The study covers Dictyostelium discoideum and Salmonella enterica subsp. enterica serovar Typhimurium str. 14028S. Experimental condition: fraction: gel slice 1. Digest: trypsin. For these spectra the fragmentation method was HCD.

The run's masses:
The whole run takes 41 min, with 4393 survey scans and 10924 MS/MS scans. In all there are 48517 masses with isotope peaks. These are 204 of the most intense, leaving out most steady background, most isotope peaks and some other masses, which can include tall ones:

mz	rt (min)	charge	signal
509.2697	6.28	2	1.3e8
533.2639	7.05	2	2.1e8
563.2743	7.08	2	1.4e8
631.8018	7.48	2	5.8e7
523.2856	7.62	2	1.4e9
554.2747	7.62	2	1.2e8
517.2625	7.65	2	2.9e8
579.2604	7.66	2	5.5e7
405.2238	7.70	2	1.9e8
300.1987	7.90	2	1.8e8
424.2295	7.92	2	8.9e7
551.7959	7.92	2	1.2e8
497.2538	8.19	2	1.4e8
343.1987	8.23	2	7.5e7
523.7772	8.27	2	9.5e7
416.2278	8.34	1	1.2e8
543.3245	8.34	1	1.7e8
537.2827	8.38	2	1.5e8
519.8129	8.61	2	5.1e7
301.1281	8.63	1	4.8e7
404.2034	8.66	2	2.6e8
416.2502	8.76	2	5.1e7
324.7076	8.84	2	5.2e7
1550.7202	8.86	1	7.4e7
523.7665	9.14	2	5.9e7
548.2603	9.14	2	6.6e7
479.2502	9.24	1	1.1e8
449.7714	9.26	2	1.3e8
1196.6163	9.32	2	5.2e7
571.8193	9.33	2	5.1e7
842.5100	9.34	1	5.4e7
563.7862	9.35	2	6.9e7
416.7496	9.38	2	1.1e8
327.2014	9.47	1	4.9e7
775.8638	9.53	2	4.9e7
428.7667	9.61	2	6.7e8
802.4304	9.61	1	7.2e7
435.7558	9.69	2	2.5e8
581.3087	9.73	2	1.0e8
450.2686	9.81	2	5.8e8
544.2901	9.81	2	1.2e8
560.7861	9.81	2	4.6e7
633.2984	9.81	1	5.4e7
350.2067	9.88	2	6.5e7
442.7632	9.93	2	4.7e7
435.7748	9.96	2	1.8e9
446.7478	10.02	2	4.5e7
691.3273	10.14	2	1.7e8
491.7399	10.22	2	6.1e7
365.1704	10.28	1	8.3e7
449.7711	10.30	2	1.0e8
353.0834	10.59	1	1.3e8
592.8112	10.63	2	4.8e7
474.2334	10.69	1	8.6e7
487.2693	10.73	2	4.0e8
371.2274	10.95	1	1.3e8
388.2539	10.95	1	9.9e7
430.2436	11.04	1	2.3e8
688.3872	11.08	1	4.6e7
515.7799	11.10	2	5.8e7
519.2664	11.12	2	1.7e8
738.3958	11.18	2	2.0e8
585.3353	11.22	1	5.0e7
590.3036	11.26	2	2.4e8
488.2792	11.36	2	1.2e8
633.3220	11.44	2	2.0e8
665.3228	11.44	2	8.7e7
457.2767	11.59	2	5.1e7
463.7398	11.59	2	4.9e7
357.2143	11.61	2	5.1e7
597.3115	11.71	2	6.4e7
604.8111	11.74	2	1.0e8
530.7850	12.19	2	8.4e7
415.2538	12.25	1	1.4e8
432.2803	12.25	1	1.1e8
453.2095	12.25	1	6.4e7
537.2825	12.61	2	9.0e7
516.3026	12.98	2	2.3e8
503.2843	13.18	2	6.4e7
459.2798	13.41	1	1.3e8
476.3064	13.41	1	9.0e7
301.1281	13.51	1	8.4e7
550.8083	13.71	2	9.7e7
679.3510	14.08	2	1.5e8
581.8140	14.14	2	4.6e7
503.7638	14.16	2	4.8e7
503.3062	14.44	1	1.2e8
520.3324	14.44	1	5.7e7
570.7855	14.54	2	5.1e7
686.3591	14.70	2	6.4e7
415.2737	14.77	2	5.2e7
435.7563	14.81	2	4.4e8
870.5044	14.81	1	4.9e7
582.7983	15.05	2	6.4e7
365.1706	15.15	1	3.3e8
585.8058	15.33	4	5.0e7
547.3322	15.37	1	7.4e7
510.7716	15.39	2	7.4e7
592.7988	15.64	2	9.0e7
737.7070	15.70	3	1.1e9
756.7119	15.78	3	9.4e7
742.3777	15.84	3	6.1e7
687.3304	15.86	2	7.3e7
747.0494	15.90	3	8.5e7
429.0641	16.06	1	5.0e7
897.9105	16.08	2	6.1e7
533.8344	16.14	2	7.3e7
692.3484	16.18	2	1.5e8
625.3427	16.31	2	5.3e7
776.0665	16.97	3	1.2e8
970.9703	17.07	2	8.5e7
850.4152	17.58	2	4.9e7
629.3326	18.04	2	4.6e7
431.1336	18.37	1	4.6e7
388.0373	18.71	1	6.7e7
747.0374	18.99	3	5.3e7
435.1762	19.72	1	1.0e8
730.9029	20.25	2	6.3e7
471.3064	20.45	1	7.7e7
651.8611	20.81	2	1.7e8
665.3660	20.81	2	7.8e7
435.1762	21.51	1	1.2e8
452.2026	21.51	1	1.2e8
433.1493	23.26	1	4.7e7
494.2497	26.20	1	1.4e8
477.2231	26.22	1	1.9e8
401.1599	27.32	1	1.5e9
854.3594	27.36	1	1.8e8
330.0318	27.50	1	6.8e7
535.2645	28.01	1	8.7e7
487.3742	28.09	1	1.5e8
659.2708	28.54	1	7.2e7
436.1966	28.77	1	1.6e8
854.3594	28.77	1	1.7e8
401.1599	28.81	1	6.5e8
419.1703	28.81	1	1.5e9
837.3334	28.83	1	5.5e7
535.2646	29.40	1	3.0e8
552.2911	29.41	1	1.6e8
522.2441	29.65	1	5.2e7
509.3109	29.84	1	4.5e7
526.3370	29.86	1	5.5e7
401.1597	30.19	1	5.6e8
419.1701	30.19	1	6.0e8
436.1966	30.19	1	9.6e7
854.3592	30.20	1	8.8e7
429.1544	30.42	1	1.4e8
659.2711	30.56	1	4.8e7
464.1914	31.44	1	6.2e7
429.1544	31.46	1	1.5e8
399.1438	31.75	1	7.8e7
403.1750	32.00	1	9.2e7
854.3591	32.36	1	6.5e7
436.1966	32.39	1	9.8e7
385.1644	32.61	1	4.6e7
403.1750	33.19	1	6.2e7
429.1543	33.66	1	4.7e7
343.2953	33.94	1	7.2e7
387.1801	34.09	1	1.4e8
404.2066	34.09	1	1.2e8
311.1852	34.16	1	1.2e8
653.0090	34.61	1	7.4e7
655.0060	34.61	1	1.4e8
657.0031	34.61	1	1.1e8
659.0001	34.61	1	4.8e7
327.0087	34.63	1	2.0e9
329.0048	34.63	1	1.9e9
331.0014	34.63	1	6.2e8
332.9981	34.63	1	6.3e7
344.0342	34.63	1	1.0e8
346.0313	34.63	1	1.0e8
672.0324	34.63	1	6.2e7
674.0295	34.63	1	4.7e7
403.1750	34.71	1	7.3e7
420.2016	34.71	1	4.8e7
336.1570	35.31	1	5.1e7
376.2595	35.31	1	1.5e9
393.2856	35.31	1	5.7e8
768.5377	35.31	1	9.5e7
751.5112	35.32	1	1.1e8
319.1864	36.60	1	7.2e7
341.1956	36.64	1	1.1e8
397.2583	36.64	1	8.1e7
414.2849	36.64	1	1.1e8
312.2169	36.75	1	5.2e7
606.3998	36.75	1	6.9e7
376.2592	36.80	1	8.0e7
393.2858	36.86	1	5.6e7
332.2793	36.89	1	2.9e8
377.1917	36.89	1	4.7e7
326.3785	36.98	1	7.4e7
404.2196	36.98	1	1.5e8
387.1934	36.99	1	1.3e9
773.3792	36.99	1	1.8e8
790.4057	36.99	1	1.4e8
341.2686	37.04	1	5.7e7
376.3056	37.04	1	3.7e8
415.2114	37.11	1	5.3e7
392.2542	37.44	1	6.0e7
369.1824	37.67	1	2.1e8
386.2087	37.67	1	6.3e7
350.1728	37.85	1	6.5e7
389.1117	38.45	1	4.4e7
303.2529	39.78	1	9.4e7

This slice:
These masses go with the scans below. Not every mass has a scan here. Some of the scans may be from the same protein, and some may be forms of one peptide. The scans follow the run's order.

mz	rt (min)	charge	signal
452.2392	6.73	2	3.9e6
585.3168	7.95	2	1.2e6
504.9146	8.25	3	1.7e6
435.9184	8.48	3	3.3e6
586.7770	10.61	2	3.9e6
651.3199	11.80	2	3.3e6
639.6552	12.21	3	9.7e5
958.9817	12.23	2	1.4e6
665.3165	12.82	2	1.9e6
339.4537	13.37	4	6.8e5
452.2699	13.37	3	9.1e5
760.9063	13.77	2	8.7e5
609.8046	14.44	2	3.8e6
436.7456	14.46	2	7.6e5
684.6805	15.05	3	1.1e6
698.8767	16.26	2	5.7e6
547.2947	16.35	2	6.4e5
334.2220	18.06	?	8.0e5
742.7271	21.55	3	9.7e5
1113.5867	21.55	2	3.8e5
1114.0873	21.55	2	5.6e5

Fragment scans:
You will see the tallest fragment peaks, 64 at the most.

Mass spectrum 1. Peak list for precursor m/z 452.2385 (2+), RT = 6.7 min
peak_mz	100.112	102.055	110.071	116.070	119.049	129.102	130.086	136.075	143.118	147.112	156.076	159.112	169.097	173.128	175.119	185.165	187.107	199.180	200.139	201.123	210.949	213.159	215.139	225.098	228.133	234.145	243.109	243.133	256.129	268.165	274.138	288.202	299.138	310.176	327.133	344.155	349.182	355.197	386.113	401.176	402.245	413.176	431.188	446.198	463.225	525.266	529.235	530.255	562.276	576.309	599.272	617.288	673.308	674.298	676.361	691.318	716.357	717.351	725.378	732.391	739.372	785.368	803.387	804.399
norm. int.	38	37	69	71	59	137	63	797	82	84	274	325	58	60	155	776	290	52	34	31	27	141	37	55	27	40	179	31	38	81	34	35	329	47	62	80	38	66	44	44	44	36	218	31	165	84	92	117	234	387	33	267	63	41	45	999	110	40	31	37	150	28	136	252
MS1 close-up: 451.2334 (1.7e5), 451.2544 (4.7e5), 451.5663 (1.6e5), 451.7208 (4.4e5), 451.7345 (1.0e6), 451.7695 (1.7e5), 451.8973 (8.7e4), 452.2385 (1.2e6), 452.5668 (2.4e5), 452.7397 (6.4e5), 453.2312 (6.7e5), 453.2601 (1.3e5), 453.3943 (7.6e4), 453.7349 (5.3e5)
Peaks accounted for:
imm. E	102.06
y1+	175.12
a2+	185.17
b2+	213.16
y2+	288.20
y3+	402.25
y4+	562.28
y5-H2O+	673.31
y5+	691.32
y6+	804.40
Suggested sequence: VIEC(+57.02)NLR, 99%

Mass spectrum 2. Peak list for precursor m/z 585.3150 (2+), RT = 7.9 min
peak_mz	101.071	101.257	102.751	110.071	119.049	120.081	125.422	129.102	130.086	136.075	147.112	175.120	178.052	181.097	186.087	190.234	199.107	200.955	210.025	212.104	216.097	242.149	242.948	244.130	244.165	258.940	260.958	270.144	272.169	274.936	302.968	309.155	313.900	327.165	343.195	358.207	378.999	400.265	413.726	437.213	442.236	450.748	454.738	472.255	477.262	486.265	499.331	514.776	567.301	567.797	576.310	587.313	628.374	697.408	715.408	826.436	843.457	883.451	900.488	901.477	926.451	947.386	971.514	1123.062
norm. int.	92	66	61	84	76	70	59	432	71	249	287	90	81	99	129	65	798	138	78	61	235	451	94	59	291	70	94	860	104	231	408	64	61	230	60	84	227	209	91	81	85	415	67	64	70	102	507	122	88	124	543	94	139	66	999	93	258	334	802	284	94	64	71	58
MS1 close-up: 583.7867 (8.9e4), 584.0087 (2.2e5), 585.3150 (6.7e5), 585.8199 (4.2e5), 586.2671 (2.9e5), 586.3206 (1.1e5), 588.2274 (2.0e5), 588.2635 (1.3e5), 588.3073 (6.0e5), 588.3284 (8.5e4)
Peaks accounted for:
imm. Q	101.07
y1-H2O+	129.10
y1-NH3+	130.09
y1+	147.11
b2-H2O+	181.10
internal GQ	186.09
b2+	199.11
internal QS	216.10
a3+	242.15
y2+	244.17
b3+	270.14
b4-H2O+	309.16
b4+	327.17
y6++	358.21
y3+	400.27
y7-NH3++	413.73
b5-H2O+	437.21
y8-NH3++	442.24
y8++	450.75
y9-H2O++	477.26
y9++	486.27
y4+	499.33
y10++	514.78
precursor-H2O++	576.31
y5+	628.37
y6+	715.41
y7-NH3+	826.44
y8+	900.49
Suggested sequence: (+27.99)-IGAGQSEVRPK, 90%

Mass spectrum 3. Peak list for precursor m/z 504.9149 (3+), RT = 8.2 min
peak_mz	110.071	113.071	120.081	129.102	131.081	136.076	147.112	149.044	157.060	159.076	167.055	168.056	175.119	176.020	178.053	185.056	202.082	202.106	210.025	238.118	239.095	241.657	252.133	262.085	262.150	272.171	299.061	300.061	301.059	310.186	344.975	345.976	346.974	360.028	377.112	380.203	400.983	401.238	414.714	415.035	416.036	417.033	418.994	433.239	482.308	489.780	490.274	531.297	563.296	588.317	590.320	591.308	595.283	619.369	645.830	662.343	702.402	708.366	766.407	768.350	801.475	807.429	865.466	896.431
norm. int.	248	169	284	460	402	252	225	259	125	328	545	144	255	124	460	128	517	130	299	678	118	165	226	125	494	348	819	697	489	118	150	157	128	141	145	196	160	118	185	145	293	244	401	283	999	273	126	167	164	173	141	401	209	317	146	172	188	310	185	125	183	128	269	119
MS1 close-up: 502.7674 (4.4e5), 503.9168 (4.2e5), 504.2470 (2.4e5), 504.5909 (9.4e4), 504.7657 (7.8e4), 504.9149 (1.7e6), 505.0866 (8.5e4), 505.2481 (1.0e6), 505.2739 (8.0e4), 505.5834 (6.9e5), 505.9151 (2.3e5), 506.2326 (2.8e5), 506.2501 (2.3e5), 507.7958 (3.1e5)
Peaks accounted for:
imm. H	110.07
a2+	131.08
b2+	159.08
y1+	175.12
y4++	241.66
y2+	272.17
y5++	310.19
internal DNM(+15.99)	377.11
y7-CH4SO++	401.24
y7++	433.24
y4+	482.31
y8++	489.78
y9-CH4SO++	531.30
y9++	563.30
y5+	619.37
y6-CH4SO+	702.40
y6+	766.41
y7-CH4SO+	801.48
y7+	865.47
Suggested sequence: ASDNM(+15.99)IVM(+15.99)HPLPR, 99%

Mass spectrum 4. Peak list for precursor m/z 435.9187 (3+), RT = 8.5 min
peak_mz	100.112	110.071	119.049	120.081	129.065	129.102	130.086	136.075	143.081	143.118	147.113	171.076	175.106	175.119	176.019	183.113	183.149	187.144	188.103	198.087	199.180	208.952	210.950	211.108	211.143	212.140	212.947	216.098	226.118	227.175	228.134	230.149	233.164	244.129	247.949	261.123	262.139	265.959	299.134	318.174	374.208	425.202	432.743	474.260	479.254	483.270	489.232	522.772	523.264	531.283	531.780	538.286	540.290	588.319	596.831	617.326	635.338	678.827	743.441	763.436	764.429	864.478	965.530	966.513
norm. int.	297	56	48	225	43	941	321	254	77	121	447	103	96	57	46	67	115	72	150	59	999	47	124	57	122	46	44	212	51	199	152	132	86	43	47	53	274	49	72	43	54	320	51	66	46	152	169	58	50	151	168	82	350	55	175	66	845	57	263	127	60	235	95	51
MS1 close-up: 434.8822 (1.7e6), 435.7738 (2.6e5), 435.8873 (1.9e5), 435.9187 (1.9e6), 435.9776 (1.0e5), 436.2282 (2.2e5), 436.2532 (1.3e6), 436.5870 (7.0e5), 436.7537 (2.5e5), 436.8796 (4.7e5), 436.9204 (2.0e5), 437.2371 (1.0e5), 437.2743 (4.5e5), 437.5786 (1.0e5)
Peaks accounted for:
y1-H2O+	129.10
y1-NH3+	130.09
imm. Y	136.08
y1+	147.11
internal PI-CO	183.15
internal NT-CO	188.10
internal NT-H2O	198.09
a2+	199.18
internal PI	211.14
internal TK-H2O	212.14
internal NT	216.10
b2+	227.18
internal LN	228.13
internal TK	230.15
y2-H2O+	244.13
y2+	262.14
y5++	318.17
internal PIY	374.21
y3+	425.20
y7++	432.74
y8-H2O++	474.26
y8++	483.27
internal PIYD	489.23
y9-H2O++	531.28
y9-NH3++	531.78
y4+	538.29
y9++	540.29
y10-NH3++	588.32
y10++	596.83
y5-H2O+	617.33
y5+	635.34
y6+	763.44
y7+	864.48
y8+	965.53
Suggested sequence: LLNTTKPIYDK, 99%

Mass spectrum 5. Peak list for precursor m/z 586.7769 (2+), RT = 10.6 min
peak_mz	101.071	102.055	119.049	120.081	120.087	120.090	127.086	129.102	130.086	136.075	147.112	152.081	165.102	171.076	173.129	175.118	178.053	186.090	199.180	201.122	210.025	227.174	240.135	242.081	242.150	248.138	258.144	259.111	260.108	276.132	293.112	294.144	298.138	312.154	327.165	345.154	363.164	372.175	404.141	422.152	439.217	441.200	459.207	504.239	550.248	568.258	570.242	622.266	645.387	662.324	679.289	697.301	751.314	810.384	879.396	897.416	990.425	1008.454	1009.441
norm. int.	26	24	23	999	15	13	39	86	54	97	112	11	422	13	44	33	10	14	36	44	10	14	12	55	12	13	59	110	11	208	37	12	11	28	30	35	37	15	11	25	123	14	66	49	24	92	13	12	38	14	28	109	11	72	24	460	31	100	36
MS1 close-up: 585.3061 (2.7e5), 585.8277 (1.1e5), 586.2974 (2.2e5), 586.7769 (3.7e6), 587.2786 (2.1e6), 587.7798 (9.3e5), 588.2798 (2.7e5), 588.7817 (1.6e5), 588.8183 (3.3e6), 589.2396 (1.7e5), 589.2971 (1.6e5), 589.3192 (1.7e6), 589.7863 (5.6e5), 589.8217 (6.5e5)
Peaks accounted for:
imm. Q	101.07
imm. E	102.06
imm. F	120.08
y1-H2O+	129.10
y1-NH3+	130.09
imm. Y	136.08
y1+	147.11
internal SI-CO	173.13
internal SI	201.12
a2+	248.14
y2-H2O+	258.14
b2+	276.13
internal EY	293.11
b3-H2O+	345.15
b3+	363.16
internal IEE	372.18
internal EEY-H2O	404.14
internal EEY	422.15
y3+	439.22
internal SIEE	459.21
y8-H2O++	504.24
y4-H2O+	550.25
y4+	568.26
y5-H2O+	679.29
y5+	697.30
y6+	810.38
y8-NH3+	1008.45
Suggested sequence: FQSIEEYEK, 99%

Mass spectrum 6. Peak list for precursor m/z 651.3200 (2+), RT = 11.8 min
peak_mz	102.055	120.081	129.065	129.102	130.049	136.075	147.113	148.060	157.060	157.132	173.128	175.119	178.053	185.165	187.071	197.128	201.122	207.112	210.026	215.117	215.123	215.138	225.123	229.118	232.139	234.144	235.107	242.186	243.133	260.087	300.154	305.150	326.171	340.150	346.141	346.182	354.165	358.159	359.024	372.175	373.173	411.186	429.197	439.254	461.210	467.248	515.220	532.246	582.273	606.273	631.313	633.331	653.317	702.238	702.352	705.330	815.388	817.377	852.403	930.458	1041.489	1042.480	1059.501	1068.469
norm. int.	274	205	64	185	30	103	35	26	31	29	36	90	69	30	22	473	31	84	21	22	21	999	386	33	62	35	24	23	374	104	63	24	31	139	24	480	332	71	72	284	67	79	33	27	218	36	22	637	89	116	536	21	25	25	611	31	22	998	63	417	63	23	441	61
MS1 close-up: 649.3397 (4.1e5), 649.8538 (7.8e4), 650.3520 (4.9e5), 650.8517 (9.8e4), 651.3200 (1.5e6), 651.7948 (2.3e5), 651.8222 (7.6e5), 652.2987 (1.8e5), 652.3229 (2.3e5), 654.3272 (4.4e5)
Peaks accounted for:
a1+	102.06
y1+	175.12
internal DA	187.07
internal ID-CO	201.12
a2+	215.14
b2-H2O+	225.12
internal ID	229.12
y2+	232.14
b2+	243.13
internal IDA	300.15
internal EID-H2O	340.15
y3+	346.18
b3-H2O+	354.17
internal EID	358.16
b3+	372.18
internal EIDA	429.20
y4+	461.21
b4-H2O+	467.25
y5-NH3+	515.22
y5+	532.25
b5-H2O+	582.27
y6+	631.31
b6-H2O+	653.32
y7+	702.35
y8+	817.38
y9+	930.46
y10-H2O+	1041.49
y10-NH3+	1042.48
y10+	1059.50
Suggested sequence: EIEIDAVADNGR, 99%

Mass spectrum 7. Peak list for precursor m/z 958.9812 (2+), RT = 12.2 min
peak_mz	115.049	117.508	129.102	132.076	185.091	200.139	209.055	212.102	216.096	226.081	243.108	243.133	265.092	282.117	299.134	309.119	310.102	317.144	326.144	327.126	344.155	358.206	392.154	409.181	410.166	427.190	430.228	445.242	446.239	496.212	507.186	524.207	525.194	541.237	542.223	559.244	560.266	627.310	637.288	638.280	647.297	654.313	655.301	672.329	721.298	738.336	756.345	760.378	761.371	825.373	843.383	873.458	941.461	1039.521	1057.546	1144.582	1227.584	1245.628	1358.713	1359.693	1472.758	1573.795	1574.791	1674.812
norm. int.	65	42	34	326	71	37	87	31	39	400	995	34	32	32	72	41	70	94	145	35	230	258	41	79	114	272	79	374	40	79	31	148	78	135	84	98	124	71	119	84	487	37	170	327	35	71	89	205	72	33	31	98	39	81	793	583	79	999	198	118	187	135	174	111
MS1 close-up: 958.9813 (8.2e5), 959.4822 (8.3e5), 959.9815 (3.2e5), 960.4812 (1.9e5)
Peaks accounted for:
y1-H2O+	129.10
internal SP	185.09
internal PN	212.10
internal TN	216.10
b2-NH3+	226.08
b2+	243.11
internal SPN	299.13
internal TTN	317.14
b3-H2O+	326.14
b3-NH3+	327.13
b3+	344.16
y3+	358.21
b4-H2O+	427.19
internal TTNI	430.23
y4+	445.24
b5-H2O+	541.24
b5-NH3+	542.22
b5+	559.24
y5+	560.27
y6+	647.30
b6-H2O+	654.31
b6-NH3+	655.30
b6+	672.33
b7-NH3+	756.35
y7+	760.38
b8-NH3+	843.38
y8+	873.46
y10+	1057.55
y11+	1144.58
y12+	1245.63
y13+	1358.71
y14+	1472.76
y15+	1573.80
y15+ isotope	1574.79
Suggested sequence: NQTTNITSPSLISDSPNK, 99%

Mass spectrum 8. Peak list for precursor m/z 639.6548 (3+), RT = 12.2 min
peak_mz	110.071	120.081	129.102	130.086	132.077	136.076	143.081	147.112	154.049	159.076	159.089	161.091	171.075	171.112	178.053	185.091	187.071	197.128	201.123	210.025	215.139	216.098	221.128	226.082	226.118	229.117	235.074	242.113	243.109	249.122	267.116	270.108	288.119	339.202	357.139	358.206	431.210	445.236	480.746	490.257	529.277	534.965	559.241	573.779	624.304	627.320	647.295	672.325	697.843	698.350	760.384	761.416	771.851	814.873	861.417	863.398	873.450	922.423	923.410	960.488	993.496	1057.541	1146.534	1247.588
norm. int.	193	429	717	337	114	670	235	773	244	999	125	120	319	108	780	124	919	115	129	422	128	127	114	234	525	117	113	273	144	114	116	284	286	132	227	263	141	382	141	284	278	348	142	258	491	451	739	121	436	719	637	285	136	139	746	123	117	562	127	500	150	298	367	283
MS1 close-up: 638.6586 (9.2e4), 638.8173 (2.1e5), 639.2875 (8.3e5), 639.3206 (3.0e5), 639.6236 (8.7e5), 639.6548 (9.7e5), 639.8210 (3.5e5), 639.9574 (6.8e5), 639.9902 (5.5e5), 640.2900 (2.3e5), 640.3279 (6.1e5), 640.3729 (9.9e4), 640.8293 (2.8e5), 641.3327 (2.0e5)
The same neutral mass as scan 7, in a different charge state and at about the same time. The peaks in common include that scan's b5+, b6+, y3+, y4+, y6+, y7+, y8+ and y10+.
Peaks accounted for:
y1-H2O+	129.10
y1-NH3+	130.09
y1+	147.11
b2-NH3+	226.08
b2+	243.11
y3+	358.21
y4+	445.24
y9++	480.75
y10++	529.28
b5+	559.24
y6+	647.30
b6+	672.33
y7+	760.38
y8+	873.45
y9+	960.49
y10+	1057.54
Suggested sequence: NQTTNITSPSLISDSPNK, 99%
Probable co-eluting peptide: DATSM(+15.99)FTGEVYAHSNAAK, charge 3, m/z 639.29; its peaks: b2+ 187.07, b3+ 288.12, y5+ 490.26, y6+ 627.32, y7+ 698.35, y8+ 861.42, y12+ 1247.59

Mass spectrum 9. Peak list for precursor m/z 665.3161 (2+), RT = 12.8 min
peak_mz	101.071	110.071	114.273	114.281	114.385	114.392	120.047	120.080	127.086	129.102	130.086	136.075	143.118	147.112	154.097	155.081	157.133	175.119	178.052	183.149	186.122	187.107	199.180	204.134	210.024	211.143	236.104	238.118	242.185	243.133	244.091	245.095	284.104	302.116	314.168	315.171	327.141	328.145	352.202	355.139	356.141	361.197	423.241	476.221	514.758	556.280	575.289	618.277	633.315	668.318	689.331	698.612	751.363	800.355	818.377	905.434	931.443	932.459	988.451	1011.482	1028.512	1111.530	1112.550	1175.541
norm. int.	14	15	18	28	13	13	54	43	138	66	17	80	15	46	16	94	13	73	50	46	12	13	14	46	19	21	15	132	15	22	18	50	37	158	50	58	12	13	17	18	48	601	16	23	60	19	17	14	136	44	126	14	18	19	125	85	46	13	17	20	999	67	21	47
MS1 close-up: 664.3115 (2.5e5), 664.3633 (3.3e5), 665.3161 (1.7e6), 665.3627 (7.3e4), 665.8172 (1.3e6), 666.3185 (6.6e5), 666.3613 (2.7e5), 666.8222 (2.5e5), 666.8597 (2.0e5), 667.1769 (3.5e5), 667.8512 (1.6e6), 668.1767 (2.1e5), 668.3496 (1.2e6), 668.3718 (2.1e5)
Peaks accounted for:
a2+	127.09
b2+	155.08
y1+	175.12
internal PI-CO	183.15
internal PI	211.14
b3-CH4SO+	238.12
internal IE	243.13
internal EN	244.09
internal PM(+15.99)	245.10
b3-H2O+	284.10
b3+	302.12
y2+	361.20
y3+	476.22
y8++	514.76
y4+	575.29
precursor-CH4SO++	633.32
internal PIENVD	668.32
y5+	689.33
y6-H2O+	800.36
y6+	818.38
b9-CH4SO+	905.43
y8-NH3+	1011.48
y8+	1028.51
y9+	1175.54
Suggested sequence: GPM(+15.99)PIENVDWR, 99%

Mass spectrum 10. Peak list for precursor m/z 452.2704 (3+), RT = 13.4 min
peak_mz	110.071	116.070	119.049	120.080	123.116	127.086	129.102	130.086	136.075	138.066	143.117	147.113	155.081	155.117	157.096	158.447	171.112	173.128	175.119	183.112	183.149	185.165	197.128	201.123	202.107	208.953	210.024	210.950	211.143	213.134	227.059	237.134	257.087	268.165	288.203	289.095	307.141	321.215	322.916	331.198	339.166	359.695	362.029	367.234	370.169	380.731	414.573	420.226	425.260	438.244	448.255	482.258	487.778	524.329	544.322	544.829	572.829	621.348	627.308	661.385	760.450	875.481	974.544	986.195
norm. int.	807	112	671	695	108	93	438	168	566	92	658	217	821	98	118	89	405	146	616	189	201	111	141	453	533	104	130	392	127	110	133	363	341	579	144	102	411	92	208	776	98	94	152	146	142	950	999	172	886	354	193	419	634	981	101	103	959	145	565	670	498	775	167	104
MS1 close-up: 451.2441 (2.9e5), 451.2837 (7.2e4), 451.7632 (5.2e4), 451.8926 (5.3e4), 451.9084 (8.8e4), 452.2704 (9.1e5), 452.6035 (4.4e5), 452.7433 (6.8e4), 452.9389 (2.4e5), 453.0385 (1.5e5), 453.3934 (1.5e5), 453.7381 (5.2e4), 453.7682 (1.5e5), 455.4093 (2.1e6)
Peaks accounted for:
imm. H	110.07
internal PG-CO	127.09
internal GL-CO	143.12
internal PG	155.08
internal GL	171.11
y1+	175.12
a2+	183.15
b2+	211.14
y3++	213.13
internal VH	237.13
b3+	268.17
y2+	288.20
y5++	331.20
internal PGLV	367.23
y6++	380.73
y11+++	414.57
y3+	425.26
y7++	438.24
internal PGLVD	482.26
y8++	487.78
y4+	524.33
y9++	544.32
y9++ isotope	544.83
y10++	572.83
y5+	661.39
y6+	760.45
y7+	875.48
y8+	974.54
Suggested sequence: LPGLVDVHVHLR, 99%

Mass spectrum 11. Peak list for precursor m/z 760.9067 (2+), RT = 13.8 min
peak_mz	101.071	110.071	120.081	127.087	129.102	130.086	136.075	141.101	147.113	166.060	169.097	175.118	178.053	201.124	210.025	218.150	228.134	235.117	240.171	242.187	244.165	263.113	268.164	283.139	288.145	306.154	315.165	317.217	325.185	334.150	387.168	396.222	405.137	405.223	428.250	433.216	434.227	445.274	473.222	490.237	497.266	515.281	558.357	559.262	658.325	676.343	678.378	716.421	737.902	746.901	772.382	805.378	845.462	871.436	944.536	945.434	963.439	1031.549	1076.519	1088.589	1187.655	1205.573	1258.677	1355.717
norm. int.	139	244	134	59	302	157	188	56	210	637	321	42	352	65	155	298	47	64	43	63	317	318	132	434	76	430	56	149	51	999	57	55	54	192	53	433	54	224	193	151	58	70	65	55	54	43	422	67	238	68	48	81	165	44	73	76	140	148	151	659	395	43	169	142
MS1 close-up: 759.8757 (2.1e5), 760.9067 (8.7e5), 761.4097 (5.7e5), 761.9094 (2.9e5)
Peaks accounted for:
imm. Q	101.07
imm. H	110.07
y1-H2O+	129.10
y1-NH3+	130.09
internal PA-CO	141.10
y1+	147.11
b1+	166.06
internal PA	169.10
y2-NH3+	201.12
y2+	218.15
internal QV	228.13
a2+	235.12
b2+	263.11
internal PAV	268.16
a3+	306.15
internal AVGS	315.17
y3+	317.22
internal PAVG	325.19
b3+	334.15
a4+	405.22
y4-NH3+	428.25
b4+	433.22
y4+	445.27
b10-H2O++	473.22
b5+	490.24
y5+	558.36
b6-H2O+	559.26
b7-H2O+	658.33
b7+	676.34
y14++	678.38
y7+	716.42
b8+	805.38
y8+	845.46
y9+	944.54
b10-H2O+	945.43
b10+	963.44
y10+	1031.55
b11+	1076.52
y11+	1088.59
y12+	1187.66
y13+	1258.68
Suggested sequence: (+27.99)-HPAVGSVESAIQVAK, 90%

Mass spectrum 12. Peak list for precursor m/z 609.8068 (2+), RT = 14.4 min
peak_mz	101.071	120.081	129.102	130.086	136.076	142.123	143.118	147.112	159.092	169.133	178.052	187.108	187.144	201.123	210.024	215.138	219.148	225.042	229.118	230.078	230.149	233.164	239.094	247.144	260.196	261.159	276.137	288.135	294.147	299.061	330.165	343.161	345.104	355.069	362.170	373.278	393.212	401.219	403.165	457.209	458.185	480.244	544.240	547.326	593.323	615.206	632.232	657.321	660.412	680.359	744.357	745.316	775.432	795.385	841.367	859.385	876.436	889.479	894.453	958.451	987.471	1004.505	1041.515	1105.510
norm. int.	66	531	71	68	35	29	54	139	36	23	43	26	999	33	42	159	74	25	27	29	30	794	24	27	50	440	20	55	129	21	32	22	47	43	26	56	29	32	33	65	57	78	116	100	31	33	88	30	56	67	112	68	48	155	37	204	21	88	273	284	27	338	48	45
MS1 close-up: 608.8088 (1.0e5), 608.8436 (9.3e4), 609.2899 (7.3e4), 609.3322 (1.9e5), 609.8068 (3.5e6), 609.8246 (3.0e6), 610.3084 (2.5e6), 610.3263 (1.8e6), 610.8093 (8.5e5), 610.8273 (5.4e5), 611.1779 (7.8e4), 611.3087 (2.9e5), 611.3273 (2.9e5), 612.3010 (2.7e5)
Peaks accounted for:
imm. F	120.08
y1-H2O+	129.10
y1-NH3+	130.09
imm. Y	136.08
y1+	147.11
internal SL	201.12
internal FV-CO	219.15
y2-CH4SO+	230.15
a2+	233.16
internal FV	247.14
b2+	261.16
y2-H2O+	276.14
y2+	294.15
internal FVD	362.17
y3-CH4SO+	393.21
y3+	457.21
y4-CH4SO+	480.24
y4+	544.24
y5-CH4SO+	593.32
y5+	657.32
y6-CH4SO+	680.36
y6+	744.36
y7-CH4SO+	795.39
y7-H2O+	841.37
y7+	859.39
y8-CH4SO+	894.45
y8+	958.45
y9-CH4SO+	1041.52
y9+	1105.51
Suggested sequence: LFVDSLSYM(+15.99)K, 99%

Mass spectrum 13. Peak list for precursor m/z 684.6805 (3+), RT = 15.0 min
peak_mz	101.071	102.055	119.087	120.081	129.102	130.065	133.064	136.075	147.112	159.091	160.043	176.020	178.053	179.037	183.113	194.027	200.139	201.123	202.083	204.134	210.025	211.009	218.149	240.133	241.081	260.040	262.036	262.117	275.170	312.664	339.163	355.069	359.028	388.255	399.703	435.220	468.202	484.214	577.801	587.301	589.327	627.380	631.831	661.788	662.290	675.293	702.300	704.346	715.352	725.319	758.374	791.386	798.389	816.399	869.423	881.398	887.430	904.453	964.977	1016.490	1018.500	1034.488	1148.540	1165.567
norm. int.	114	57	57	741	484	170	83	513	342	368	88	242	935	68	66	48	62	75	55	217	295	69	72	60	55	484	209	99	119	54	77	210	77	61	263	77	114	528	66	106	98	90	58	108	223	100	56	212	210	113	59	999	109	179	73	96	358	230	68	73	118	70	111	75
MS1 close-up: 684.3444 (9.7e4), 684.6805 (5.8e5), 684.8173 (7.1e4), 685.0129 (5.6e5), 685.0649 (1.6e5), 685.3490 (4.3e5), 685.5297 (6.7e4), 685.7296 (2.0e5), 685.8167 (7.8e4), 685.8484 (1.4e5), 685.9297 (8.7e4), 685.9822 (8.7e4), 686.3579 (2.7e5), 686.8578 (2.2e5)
Peaks accounted for:
imm. Q	101.07
imm. E	102.06
imm. F	120.08
y1-H2O+	129.10
y1+	147.11
y2+	204.13
b2-H2O+	240.13
y3+	275.17
y4+	388.26
b7-H2O++	399.70
b8-H2O++	435.22
b5+	587.30
y6+	589.33
y7+	704.35
b6+	715.35
y8+	791.39
b7-H2O+	798.39
b7+	816.40
b8-H2O+	869.42
b8+	887.43
y9+	904.45
b9-H2O+	1016.49
y10+	1018.50
b9+	1034.49
b10+	1148.54
y11+	1165.57
Suggested sequence: KEDTLQTAFNISDNSLAGK, 99%

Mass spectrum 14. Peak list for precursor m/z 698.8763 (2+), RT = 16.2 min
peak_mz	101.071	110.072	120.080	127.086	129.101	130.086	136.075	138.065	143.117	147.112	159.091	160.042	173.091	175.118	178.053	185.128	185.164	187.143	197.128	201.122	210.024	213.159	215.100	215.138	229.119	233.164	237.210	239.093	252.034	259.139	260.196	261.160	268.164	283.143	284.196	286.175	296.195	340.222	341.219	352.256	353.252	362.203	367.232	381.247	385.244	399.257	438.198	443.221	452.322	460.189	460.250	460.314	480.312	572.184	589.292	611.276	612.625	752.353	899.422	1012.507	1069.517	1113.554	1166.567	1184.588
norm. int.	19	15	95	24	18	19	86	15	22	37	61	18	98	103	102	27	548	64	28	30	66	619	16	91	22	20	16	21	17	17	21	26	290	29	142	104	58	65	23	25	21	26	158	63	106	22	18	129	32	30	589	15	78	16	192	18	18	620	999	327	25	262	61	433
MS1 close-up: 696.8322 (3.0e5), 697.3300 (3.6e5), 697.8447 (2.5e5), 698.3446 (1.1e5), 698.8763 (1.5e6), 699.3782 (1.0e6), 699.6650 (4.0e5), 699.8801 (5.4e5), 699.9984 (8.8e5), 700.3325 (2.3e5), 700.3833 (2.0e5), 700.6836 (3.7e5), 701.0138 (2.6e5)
Peaks accounted for:
imm. F	120.08
imm. Y	136.08
internal AT	173.09
y1+	175.12
internal LA	185.13
a2+	185.16
internal TL-CO	187.14
internal TL-H2O	197.13
b2+	213.16
internal TL	215.14
internal LF-CO	233.16
y2-NH3+	259.14
internal LF	261.16
internal LAT-H2O	268.16
b3+	284.20
internal LAT	286.18
b4-H2O+	367.23
b4+	385.24
internal LATL	399.26
y4-NH3+	443.22
y4+	460.25
b5-H2O+	480.31
y5+	589.29
y6+	752.35
y7+	899.42
y8+	1012.51
y9+	1113.55
y10+	1184.59
Suggested sequence: VLATLFYEPSTR, 99%

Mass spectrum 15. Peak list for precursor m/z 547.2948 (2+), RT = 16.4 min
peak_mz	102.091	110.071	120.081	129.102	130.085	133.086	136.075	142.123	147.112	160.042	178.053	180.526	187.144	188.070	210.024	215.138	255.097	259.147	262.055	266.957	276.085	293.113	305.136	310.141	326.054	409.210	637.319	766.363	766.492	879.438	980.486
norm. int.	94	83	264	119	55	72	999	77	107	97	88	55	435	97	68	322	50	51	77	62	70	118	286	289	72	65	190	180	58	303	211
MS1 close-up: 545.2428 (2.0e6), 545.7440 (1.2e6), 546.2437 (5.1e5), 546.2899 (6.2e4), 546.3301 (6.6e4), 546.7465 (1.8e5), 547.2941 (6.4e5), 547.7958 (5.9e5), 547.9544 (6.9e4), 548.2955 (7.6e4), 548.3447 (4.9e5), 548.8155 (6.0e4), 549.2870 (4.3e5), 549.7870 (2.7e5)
Peaks accounted for:
y1-H2O+	129.10
y1-NH3+	130.09
y1+	147.11
a2+	187.14
b2+	215.14
y2-NH3+	293.11
y2+	310.14
y3+	409.21
y5+	637.32
y6+	766.36
y7+	879.44
y8+	980.49
Suggested sequence: ITIEDLVM(+31.99)K, 90%

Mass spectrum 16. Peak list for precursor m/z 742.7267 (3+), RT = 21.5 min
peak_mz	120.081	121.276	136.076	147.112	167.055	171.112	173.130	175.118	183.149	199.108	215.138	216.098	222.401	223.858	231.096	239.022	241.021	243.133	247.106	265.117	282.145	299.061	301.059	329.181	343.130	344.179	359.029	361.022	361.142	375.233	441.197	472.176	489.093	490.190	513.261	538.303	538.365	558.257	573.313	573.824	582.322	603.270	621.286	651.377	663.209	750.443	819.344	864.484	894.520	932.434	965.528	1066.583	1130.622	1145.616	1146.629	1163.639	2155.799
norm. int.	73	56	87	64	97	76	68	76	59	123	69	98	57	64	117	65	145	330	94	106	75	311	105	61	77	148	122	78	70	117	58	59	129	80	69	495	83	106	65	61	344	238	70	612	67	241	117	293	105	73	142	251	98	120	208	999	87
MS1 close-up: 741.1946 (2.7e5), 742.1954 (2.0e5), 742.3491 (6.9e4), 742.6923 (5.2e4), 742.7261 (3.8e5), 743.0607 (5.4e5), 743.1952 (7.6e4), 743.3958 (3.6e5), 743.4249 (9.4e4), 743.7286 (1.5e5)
Peaks accounted for:
imm. Y	136.08
internal PT-CO	171.11
y1+	175.12
internal PT	199.11
internal IE-CO	215.14
internal TN	216.10
internal IE	243.13
a2+	265.12
internal TNI	329.18
y3+	375.23
b4-H2O+	490.19
internal PTTNV	513.26
y4+	538.30
y10-H2O++	573.31
y10++	582.32
b5-H2O+	603.27
b5+	621.29
y5+	651.38
y6+	750.44
b7-H2O+	819.34
y7+	864.48
b8-H2O+	932.43
y8+	965.53
y9+	1066.58
y10-H2O+	1145.62
y10-NH3+	1146.63
y10+	1163.64
Suggested sequence: EYTNIESILPTTNVLYVTR, 99%

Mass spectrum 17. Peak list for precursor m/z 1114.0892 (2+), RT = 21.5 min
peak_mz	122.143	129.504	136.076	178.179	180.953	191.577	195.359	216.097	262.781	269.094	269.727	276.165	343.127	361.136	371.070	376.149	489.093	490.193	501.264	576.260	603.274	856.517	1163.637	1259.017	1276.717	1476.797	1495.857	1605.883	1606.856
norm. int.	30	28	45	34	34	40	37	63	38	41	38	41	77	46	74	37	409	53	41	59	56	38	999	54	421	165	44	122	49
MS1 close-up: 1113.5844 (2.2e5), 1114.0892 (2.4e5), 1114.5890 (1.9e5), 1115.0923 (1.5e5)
Peaks accounted for:
imm. Y	136.08
internal TN	216.10
y2+	276.17
b3-H2O+	376.15
b4-H2O+	490.19
b5-H2O+	603.27
y10+	1163.64
y11+	1276.72
y14+	1605.88
Suggested sequence: EYTNIESILPTTNVLYVTR isolated at M+1, 60%

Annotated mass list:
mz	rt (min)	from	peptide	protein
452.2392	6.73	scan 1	VIEC(+57.02)NLR	pyr1-3
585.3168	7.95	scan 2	(+27.99)-IGAGQSEVRPK	pyr1-3
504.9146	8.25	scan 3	ASDNM(+15.99)IVM(+15.99)HPLPR	pyr1-3
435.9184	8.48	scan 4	LLNTTKPIYDK	pyr1-3
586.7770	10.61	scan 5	FQSIEEYEK	pyr1-3
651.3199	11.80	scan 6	EIEIDAVADNGR	pyr1-3
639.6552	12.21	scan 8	NQTTNITSPSLISDSPNK	pyr1-3
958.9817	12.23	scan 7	NQTTNITSPSLISDSPNK	pyr1-3
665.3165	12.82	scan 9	GPM(+15.99)PIENVDWR	pyr1-3
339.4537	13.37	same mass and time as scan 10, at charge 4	LPGLVDVHVHLR	pyr1-3
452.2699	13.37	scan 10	LPGLVDVHVHLR	pyr1-3
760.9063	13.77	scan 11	(+27.99)-HPAVGSVESAIQVAK	pyr1-3
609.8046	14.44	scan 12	LFVDSLSYM(+15.99)K	pyr1-3
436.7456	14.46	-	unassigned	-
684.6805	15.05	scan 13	KEDTLQTAFNISDNSLAGK	pyr1-3
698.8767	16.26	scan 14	VLATLFYEPSTR	pyr1-3
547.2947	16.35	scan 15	ITIEDLVM(+31.99)K	pyr1-3
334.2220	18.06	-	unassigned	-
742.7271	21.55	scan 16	EYTNIESILPTTNVLYVTR	pyr1-3
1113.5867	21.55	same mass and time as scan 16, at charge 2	EYTNIESILPTTNVLYVTR	pyr1-3
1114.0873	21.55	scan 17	EYTNIESILPTTNVLYVTR isolated at M+1 (uncertain)	pyr1-3, if the peptide is right

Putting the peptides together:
- Scans 1, 2, 3, 4, 5, 6, 7, 8, 9, 10, 11, 12, 13, 14, 15 and 16: 15 peptides of Multifunctional protein pyr1-3 (pyr1-3, P20054). These scans cover residues 1151-1162, 1229-1235, 1444-1464, 1472-1483, 1662-1672, 1732-1740, 1830-1840, 1849-1866, 1905-1923, 1963-1974, 2024-2038, 2127-2145, 2151-2159 and 2174-2186 of its 2225 residues. Scan 17 may belong here too.